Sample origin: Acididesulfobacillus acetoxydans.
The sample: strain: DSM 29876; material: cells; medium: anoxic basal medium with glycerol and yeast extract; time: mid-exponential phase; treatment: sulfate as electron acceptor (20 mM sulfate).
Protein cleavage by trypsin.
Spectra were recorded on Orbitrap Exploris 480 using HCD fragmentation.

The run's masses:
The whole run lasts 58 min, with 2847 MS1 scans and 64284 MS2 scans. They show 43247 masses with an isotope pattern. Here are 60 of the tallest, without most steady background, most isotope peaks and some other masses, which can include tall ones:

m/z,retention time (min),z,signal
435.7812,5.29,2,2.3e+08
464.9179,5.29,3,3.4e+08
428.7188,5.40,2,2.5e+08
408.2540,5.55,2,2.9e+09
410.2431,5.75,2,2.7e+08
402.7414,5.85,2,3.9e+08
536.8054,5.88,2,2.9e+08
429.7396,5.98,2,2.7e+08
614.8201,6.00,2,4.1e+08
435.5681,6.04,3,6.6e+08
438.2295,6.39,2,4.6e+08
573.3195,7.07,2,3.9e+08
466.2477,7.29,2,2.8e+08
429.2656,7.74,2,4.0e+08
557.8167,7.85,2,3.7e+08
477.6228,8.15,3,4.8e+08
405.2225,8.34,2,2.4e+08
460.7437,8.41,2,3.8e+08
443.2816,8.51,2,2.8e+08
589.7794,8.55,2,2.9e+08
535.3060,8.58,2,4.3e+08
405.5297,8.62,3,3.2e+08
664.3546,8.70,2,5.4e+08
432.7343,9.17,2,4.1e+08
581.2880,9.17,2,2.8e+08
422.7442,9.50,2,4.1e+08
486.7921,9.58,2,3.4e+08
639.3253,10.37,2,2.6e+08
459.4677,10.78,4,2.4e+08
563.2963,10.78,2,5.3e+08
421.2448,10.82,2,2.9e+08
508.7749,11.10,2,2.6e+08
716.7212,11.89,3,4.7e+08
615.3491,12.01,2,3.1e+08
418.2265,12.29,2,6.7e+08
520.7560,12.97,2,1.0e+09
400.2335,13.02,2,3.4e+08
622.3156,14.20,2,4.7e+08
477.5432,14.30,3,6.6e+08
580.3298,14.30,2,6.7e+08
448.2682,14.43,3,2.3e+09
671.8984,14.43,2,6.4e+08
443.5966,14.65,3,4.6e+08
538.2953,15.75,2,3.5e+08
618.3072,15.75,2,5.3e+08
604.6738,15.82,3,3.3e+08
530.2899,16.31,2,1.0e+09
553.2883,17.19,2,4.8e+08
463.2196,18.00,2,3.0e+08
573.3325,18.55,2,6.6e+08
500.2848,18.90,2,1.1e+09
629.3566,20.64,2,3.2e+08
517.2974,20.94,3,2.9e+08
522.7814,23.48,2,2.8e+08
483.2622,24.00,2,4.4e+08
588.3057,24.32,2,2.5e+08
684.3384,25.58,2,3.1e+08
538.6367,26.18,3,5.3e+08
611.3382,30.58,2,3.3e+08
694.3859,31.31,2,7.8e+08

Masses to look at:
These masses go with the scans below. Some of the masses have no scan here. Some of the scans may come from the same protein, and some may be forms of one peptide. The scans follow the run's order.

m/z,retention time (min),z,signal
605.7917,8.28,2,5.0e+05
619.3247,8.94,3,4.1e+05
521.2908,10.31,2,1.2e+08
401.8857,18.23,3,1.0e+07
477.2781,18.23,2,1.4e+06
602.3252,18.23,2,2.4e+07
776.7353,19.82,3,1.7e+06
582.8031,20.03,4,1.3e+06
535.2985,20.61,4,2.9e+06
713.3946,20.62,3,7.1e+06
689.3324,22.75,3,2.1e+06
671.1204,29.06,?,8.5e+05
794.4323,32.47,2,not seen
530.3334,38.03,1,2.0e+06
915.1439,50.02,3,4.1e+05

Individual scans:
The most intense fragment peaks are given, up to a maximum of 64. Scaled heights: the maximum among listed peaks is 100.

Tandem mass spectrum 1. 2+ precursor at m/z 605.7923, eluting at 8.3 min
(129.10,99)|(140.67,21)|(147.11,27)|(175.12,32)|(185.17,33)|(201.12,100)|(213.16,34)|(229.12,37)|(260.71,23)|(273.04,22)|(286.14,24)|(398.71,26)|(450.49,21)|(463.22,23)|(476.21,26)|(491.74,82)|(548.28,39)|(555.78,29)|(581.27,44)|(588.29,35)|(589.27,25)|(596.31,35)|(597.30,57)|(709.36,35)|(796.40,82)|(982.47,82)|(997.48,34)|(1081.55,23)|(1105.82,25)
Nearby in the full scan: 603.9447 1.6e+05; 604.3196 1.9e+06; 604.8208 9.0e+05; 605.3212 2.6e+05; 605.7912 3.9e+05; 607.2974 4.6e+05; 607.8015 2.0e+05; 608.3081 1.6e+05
First choice: DLGESKYNER - 99%
From: Galactokinase (galK, A0A8S0W381)
Fragment annotation:
175.12	y1
201.12	a2
229.12	b2
286.14	b3
398.71	y6^2
463.22	y7^2
491.74	y8^2
548.28	y9^2
581.27	y4
709.36	y5
796.40	y6
982.47	y8

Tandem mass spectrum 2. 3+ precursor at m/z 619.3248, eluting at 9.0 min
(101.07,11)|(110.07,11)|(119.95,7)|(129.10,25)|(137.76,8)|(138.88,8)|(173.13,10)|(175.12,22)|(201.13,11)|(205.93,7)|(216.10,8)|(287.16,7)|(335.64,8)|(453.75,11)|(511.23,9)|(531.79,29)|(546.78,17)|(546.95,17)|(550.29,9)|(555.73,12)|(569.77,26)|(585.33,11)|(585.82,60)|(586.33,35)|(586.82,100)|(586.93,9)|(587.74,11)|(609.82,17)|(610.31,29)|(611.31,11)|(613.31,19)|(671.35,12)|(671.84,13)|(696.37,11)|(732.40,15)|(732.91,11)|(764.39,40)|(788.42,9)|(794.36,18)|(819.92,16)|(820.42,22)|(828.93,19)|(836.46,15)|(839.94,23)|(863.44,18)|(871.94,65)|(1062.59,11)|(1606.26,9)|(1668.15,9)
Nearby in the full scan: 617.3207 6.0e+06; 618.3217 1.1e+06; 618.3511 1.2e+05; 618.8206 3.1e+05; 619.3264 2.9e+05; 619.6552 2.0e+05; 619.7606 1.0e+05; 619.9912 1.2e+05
First choice: ISQSVNQHEVLNM[Oxidation]GKR - 90%
From: Integrator complex subunit 11 (DEACI_2884, A0A8S0XZ37)
Fragment annotation:
101.07	immonium Q
110.07	immonium H
173.13	a2
175.12	y1
201.13	b2
550.29	y9^2
609.82	b11-NH3^2
613.31	precursor-H2O^3
671.35	y11^2
732.40	y13-CH4SO^2
764.39	y13^2
819.92	y14-NH3^2
820.42	y14-NH3^2 iso1
839.94	y15-CH4SO^2
863.44	y15-NH3^2
871.94	y15^2

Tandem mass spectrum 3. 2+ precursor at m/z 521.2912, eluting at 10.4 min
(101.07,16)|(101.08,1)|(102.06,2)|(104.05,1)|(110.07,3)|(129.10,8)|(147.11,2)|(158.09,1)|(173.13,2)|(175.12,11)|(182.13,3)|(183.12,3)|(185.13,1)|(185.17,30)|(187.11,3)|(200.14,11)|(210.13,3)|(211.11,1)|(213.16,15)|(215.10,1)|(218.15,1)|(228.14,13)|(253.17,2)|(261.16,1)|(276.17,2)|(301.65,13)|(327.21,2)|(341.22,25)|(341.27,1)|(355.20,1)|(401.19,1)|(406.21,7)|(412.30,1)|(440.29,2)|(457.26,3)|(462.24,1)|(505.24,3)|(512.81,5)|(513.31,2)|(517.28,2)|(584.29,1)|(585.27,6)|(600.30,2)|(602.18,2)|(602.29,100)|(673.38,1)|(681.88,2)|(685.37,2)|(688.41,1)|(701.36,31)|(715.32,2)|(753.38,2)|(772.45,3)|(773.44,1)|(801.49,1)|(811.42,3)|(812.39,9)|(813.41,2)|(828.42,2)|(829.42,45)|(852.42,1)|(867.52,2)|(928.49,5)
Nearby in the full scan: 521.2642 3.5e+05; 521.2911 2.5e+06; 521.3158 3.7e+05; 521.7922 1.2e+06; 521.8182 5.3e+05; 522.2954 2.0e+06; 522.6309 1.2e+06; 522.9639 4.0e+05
First choice: IVQVPSNER - 99%
From: Probable glycine dehydrogenase (decarboxylating) subunit 2 (gcvPB, A0A8S0X104)
Fragment annotation:
101.07	immonium Q
102.06	immonium E
158.09	y1-NH3
175.12	y1
185.17	a2
200.14	VQ-CO internal
213.16	b2
228.14	VQ internal
301.65	y5^2
327.21	VQV internal
341.22	b3
406.21	y7-H2O^2
412.30	a4
440.29	b4
505.24	y4
584.29	y5-H2O
585.27	y5-NH3
602.29	y5
701.36	y6
812.39	y7-NH3
829.42	y7
928.49	y8

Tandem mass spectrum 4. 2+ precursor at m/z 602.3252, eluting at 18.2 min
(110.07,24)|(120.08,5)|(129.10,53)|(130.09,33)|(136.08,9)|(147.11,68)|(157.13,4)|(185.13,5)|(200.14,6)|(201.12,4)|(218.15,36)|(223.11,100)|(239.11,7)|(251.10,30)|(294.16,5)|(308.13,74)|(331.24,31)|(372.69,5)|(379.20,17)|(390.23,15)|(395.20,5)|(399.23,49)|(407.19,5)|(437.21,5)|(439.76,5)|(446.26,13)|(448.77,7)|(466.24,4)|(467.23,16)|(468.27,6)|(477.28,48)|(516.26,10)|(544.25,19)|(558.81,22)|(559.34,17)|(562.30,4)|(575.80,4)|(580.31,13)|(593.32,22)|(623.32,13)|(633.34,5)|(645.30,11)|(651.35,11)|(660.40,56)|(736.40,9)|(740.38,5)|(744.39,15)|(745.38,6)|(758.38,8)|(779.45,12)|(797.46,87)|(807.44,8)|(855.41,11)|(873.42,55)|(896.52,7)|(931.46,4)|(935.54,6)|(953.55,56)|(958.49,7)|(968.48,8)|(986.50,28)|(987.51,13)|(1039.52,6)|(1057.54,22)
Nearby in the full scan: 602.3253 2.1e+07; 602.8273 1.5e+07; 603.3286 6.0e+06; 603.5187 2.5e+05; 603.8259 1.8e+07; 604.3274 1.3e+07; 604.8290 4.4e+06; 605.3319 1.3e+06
First choice: SYGVHTLDLAK - 99%
From: Probable glycine dehydrogenase (decarboxylating) subunit 2 (gcvPB, A0A8S0X104)
Fragment annotation:
110.07	immonium H
129.10	y1-H2O
130.09	y1-NH3
136.08	immonium Y
147.11	y1
157.13	LA-CO internal
185.13	LA internal
200.14	y2-H2O
201.12	y2-NH3
218.15	y2
223.11	a2
239.11	HT internal
251.10	b2
294.16	GVH internal
308.13	b3
331.24	y3
379.20	a4
390.23	y7-H2O^2
395.20	GVHT internal
399.23	y7^2
407.19	b4
437.21	b8^2
439.76	y8-H2O^2
446.26	y4
448.77	y8^2
467.23	HTLD internal
468.27	y9-H2O^2
477.28	y9^2
516.26	a5
544.25	b5
558.81	y10^2
559.34	y5
593.32	precursor-H2O^2
645.30	b6
660.40	y6
740.38	b7-H2O
758.38	b7
779.45	y7-H2O
797.46	y7
855.41	b8-H2O
873.42	b8
896.52	y8
935.54	y9-H2O
953.55	y9
968.48	b9-H2O
986.50	b9
1057.54	b10

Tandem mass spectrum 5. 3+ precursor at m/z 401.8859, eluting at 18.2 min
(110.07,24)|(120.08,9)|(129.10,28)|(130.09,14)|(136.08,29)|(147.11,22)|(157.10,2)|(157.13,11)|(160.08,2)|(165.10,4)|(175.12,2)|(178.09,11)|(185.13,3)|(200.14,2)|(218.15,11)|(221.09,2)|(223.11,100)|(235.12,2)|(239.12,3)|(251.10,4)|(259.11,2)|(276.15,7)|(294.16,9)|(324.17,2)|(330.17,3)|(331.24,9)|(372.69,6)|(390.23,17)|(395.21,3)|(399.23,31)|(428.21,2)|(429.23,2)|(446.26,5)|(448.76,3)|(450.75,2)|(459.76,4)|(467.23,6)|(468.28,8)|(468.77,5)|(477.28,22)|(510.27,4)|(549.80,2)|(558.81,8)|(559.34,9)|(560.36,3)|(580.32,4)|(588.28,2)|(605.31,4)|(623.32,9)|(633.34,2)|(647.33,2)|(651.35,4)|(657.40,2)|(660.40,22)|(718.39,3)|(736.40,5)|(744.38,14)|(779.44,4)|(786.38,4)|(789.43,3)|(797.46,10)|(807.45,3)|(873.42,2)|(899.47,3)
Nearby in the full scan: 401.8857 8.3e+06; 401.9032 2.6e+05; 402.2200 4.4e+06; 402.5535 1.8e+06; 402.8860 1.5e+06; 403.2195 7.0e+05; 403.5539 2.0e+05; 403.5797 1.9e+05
The same neutral mass as scan 4, at another charge and at about the same time. Recurring here: that scan's y4, y5, y6, y7, y7^2, y8^2, y9^2 and y10^2.
First choice: SYGVHTLDLAK - 99%
From: Probable glycine dehydrogenase (decarboxylating) subunit 2 (gcvPB, A0A8S0X104)
Fragment annotation:
110.07	immonium H
129.10	y1-H2O
130.09	y1-NH3
136.08	immonium Y
147.11	y1
157.10	GV internal
157.13	LA-CO internal
185.13	LA internal
200.14	y2-H2O
218.15	y2
221.09	YG internal
223.11	a2
239.12	HT internal
251.10	b2
294.16	GVH internal
330.17	TLD internal
331.24	y3
390.23	y7-H2O^2
395.21	GVHT internal
399.23	y7^2
446.26	y4
448.76	y8^2
467.23	HTLD internal
468.28	y9-H2O^2
477.28	y9^2
549.80	y10-H2O^2
558.81	y10^2
559.34	y5
660.40	y6
779.44	y7-H2O
797.46	y7
873.42	b8

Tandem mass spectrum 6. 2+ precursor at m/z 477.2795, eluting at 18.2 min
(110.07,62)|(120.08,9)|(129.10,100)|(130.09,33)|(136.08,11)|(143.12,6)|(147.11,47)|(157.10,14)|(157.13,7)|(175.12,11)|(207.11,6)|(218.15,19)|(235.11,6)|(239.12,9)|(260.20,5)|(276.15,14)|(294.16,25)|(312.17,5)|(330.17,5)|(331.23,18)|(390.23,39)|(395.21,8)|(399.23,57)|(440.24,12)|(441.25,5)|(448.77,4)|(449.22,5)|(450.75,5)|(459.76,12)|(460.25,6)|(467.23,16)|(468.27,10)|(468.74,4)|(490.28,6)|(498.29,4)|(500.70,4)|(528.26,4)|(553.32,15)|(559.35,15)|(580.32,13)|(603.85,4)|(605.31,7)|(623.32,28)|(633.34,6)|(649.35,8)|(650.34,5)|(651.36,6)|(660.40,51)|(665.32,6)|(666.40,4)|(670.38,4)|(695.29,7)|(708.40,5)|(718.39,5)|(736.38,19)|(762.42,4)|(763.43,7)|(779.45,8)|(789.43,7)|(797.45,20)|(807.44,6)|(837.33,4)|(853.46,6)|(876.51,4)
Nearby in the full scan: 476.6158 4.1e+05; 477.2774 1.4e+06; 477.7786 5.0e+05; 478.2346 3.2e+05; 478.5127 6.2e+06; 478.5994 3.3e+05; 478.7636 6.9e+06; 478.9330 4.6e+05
Against scan 4, the neutral mass is about 250.09 Da lighter. The two peak together, so the shorter may have broken off the longer in the ion source. Recurring here: that scan's y1, y2, y3, y5, y6, y7, y7^2 and y8^2. Moved by the same mass: scan 4's b4 to 157.10 (b2 here), b5 to 294.16 (b3 here), b6 to 395.21 (b4 here), b8 to 623.32 (b6 here), b10 to 807.44 (b8 here).
First choice: GVHTLDLAK - 99%
From: Probable glycine dehydrogenase (decarboxylating) subunit 2 (gcvPB, A0A8S0X104)
Fragment annotation:
110.07	immonium H
129.10	a2
130.09	y1-NH3
147.11	y1
157.10	b2
218.15	y2
239.12	HT internal
276.15	b3-H2O
294.16	b3
330.17	TLD internal
331.23	y3
390.23	y7-H2O^2
395.21	b4
399.23	y7^2
448.77	y8^2
467.23	HTLD internal
468.27	precursor-H2O^2
490.28	b5-H2O
559.35	y5
605.31	b6-H2O
623.32	b6
660.40	y6
718.39	b7-H2O
779.45	y7-H2O
789.43	b8-H2O
797.45	y7
807.44	b8

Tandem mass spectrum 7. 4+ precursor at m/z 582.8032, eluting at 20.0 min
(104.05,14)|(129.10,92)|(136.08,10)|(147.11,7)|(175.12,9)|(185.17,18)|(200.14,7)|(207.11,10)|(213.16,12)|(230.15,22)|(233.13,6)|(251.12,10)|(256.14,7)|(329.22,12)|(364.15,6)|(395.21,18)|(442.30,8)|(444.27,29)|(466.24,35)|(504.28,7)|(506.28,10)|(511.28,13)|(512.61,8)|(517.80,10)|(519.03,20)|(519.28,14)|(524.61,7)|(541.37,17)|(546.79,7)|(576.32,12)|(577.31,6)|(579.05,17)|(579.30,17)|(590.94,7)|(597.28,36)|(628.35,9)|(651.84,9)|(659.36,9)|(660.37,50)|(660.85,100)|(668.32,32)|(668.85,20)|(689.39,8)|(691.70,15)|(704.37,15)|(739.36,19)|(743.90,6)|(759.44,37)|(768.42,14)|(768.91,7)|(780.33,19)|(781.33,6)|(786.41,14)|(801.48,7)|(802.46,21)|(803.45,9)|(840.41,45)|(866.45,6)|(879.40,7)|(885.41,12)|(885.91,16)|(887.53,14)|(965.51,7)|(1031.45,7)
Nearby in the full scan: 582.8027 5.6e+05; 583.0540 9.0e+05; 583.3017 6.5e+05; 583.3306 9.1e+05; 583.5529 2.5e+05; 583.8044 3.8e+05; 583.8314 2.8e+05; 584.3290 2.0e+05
First choice: TKVIVPDSAHGTNPATAAMAGYR - 99%
From: Probable glycine dehydrogenase (decarboxylating) subunit 2 (gcvPB, A0A8S0X104)
Fragment annotation:
104.05	immonium M
136.08	immonium Y
175.12	y1
185.17	VI-CO internal
213.16	VI internal
230.15	b2
329.22	b3
395.21	y3
442.30	b4
466.24	y4
541.37	b5
597.28	y5
651.84	b13-H2O^2
660.85	b13^2
668.32	y6
739.36	y7
786.41	b16-H2O^2
840.41	y8
885.41	y18-H2O^2
885.91	y18-NH3^2
Likely interfering peptide: MFKVGVTEVR (2+), giving y4 504.28, b4 506.28, y6 660.37, y7 759.44, y8 887.53

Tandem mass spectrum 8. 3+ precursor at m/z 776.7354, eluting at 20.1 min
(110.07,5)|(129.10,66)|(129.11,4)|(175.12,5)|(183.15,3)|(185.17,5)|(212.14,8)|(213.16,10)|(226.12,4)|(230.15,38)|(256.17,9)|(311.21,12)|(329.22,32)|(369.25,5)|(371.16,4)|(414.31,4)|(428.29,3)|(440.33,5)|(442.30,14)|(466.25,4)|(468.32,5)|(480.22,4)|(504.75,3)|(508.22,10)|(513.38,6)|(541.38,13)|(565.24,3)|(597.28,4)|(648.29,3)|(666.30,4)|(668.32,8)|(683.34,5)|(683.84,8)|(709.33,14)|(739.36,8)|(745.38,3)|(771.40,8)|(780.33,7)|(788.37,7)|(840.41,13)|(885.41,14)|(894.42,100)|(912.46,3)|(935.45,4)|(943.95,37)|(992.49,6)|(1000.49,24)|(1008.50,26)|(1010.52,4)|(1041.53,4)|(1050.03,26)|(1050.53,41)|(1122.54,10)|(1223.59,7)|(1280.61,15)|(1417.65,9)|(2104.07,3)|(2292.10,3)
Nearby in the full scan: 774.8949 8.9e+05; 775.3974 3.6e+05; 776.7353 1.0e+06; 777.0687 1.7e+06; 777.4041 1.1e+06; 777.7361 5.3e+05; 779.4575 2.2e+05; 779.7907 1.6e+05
Same neutral mass as scan 7, in a different charge state and at about the same time. The peaks in common include that scan's b4, b5, y1, y4, y5, y6, y7 and y8.
First choice: TKVIVPDSAHGTNPATAAMAGYR - 99%
From: Probable glycine dehydrogenase (decarboxylating) subunit 2 (gcvPB, A0A8S0X104)
Fragment annotation:
110.07	immonium H
129.11	immonium R
175.12	y1
185.17	VI-CO internal
212.14	b2-H2O
213.16	VI internal
230.15	b2
311.21	b3-H2O
329.22	b3
371.16	PDSA internal
414.31	a4
440.33	KVIV internal
442.30	b4
466.25	y4
504.75	y10^2
508.22	PDSAH internal
513.38	a5
541.38	b5
597.28	y5
668.32	y6
709.33	y14^2
739.36	y7
788.37	y16^2
840.41	y8
885.41	y18-H2O^2
894.42	y18^2
935.45	y19-NH3^2
943.95	y19^2
1000.49	y20^2
1008.50	y10
1050.03	y21^2
1050.53	y21^2 iso1
1122.54	y11
1223.59	y12
1280.61	y13
1417.65	y14

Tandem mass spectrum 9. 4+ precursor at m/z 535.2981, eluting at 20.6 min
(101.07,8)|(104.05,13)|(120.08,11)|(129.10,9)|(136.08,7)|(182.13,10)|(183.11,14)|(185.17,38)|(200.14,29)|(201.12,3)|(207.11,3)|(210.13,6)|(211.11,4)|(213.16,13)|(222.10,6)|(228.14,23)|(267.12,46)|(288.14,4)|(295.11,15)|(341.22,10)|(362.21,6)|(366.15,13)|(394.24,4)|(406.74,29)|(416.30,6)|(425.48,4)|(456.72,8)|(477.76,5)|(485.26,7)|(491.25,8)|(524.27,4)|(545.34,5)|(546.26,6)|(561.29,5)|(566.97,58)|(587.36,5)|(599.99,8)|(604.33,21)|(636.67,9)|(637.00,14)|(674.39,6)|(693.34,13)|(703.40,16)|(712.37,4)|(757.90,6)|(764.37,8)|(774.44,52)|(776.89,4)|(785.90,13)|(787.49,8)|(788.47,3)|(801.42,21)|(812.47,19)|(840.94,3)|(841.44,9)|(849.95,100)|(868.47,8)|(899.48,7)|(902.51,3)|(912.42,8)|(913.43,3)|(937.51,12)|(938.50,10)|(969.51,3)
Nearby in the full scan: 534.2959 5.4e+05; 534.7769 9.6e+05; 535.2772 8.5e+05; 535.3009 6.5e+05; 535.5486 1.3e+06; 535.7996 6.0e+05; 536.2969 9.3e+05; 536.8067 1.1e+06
Compared with scan 3, the neutral mass is about 1096.60 Da heavier. The peaks in common include scan 3's b2 and b3. Moved by the same mass, divided by the ion's charge: that scan's y5^2 to 849.95 (y15^2 here).
First choice: IVQVPSNERGGVDLEELRK - 99%
From: Probable glycine dehydrogenase (decarboxylating) subunit 2 (gcvPB, A0A8S0X104)
Fragment annotation:
101.07	immonium Q
129.10	y1-H2O
185.17	a2
200.14	y3-NH3^2
213.16	b2
341.22	b3
394.24	y6^2
416.30	y3
545.34	y4
566.97	y15^3
599.99	y16^3
674.39	y5
757.90	y13^2
801.42	y14^2
840.94	y15-H2O^2
841.44	y15-NH3^2
849.95	y15^2
899.48	y16^2
902.51	y7
Likely interfering peptide: MYAVIETGGK (2+), giving b2 295.11, y4 362.21, b3 366.15, y5 491.25, y6 604.33, y7 703.40, y8 774.44, y9 937.51

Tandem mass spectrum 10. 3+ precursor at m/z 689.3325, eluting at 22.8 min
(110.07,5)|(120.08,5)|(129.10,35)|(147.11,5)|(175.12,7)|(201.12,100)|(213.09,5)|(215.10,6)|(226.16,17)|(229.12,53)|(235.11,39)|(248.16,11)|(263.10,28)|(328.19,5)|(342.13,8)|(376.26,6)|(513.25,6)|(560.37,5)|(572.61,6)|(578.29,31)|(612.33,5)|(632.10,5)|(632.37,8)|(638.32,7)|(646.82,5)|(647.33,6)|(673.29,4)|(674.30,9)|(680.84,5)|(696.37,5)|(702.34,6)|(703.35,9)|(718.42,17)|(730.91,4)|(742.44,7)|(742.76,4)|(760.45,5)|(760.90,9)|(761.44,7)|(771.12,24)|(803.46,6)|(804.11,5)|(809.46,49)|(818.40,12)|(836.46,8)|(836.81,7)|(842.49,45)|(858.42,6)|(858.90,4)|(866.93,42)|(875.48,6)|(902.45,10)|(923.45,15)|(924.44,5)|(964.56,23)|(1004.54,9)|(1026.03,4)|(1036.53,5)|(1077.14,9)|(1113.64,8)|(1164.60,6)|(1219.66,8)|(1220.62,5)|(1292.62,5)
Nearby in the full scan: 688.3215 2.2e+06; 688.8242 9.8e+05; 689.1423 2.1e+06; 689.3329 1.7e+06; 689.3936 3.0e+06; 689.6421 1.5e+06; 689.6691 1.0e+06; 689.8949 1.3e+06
First choice: DFAPDEVQQISSHVNHSR - 99%
From: Integrator complex subunit 11 (DEACI_2884, A0A8S0XZ37)
Fragment annotation:
110.07	immonium H
120.08	immonium F
175.12	y1
235.11	a2
263.10	b2
342.13	PDE internal
513.25	y4
578.29	y15^3
612.33	y5
638.32	y11-NH3^2
646.82	y11^2
696.37	y12^2
818.40	y14^2
858.42	y15-NH3^2
866.93	y15^2
902.45	y16^2
923.45	y8
1036.53	y9
1164.60	y10

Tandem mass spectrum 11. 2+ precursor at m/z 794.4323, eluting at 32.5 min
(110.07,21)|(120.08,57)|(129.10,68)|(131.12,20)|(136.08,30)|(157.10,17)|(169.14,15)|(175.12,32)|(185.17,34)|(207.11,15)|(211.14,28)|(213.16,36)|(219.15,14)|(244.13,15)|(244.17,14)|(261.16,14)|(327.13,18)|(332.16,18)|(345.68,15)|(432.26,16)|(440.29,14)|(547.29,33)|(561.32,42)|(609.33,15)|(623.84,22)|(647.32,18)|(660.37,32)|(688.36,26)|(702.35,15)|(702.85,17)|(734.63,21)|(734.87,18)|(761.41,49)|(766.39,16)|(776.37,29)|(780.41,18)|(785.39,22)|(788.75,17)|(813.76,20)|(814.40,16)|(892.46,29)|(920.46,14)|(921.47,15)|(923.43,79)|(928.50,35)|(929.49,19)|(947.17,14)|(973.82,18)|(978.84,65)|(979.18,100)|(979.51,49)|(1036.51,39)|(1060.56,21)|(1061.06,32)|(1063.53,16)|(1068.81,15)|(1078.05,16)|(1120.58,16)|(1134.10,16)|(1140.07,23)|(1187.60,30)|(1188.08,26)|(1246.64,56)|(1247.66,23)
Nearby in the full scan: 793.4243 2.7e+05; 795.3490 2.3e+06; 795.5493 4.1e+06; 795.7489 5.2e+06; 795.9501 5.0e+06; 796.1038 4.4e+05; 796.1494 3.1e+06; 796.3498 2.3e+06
First choice: VLEPLIFEQSAEGR - 99%
From: Probable glycine dehydrogenase (decarboxylating) subunit 2 (gcvPB, A0A8S0X104)
Fragment annotation:
120.08	immonium F
175.12	y1
185.17	a2
213.16	b2
623.84	y11^2
647.32	y6
688.36	y12^2
776.37	y7
923.43	y8
1036.51	y9
1246.64	y11

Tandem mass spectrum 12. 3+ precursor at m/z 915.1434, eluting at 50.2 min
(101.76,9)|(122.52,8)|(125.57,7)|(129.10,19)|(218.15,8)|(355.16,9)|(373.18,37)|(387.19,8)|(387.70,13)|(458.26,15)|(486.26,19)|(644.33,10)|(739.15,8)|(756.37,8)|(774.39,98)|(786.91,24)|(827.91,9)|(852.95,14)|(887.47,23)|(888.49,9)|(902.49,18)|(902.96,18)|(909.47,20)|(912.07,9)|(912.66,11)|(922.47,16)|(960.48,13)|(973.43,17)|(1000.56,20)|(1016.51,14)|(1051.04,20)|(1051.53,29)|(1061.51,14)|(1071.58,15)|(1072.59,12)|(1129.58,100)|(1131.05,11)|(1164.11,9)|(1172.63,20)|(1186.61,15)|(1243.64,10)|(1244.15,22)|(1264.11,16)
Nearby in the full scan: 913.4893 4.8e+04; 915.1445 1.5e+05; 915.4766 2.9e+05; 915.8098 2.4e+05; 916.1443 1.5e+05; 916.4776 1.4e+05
First choice: TGVDLPELDVPGQDLTALLPEEMLR + a sodium ion in place of a proton (+21.982 Da) (site open) - 40%
From: Probable glycine dehydrogenase (decarboxylating) subunit 2 (gcvPB, A0A8S0X104), if the peptide is right
Fragment annotation:
355.16	b4-H2O
373.18	b4
387.70	y6^2
458.26	a5
486.26	b5
756.37	y6-H2O
774.39	y6
852.95	y15^2
887.47	y7
902.49	y16^2
909.47	precursor-NH3^3
922.47	b9-H2O
1000.56	y8
1016.51	y18^2
1071.58	y9
1129.58	y20^2
1172.63	y10
1243.64	y22^2
1244.15	y22^2 iso1

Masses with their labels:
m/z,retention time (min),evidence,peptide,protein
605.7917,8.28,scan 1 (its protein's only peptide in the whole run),DLGESKYNER,galK (rests on one peptide)
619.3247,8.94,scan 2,ISQSVNQHEVLNM[Oxidation]GKR,Integrator complex subunit 11 (A0A8S0XZ37)
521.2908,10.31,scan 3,IVQVPSNER,gcvPB
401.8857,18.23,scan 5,SYGVHTLDLAK,gcvPB
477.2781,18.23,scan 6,GVHTLDLAK,gcvPB
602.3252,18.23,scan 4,SYGVHTLDLAK,gcvPB
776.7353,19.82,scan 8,TKVIVPDSAHGTNPATAAMAGYR,gcvPB
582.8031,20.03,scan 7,TKVIVPDSAHGTNPATAAMAGYR,gcvPB
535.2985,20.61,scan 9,IVQVPSNERGGVDLEELRK,gcvPB
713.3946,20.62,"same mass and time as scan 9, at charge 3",IVQVPSNERGGVDLEELRK,gcvPB
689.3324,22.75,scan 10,DFAPDEVQQISSHVNHSR,Integrator complex subunit 11 (A0A8S0XZ37)
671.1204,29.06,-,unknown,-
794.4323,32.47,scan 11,VLEPLIFEQSAEGR,gcvPB
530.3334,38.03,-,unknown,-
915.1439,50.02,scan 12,"TGVDLPELDVPGQDLTALLPEEMLR and a sodium ion in place of a proton (+21.982 Da), position not fixed by the fragments (only a guess)","gcvPB, if the peptide is right"

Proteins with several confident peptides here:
- Scans 2 and 10: 2 peptides of Integrator complex subunit 11 (DEACI_2884, A0A8S0XZ37). These scans cover residues 506-523 and 765-780 of its 833 residues.
- Scans 3, 4, 5, 6, 7, 8, 9 and 11: 6 peptides of Probable glycine dehydrogenase (decarboxylating) subunit 2 (gcvPB, A0A8S0X104). These scans cover residues 3-16, 163-204 and 392-402 of its 487 residues. Scan 12 may belong here too.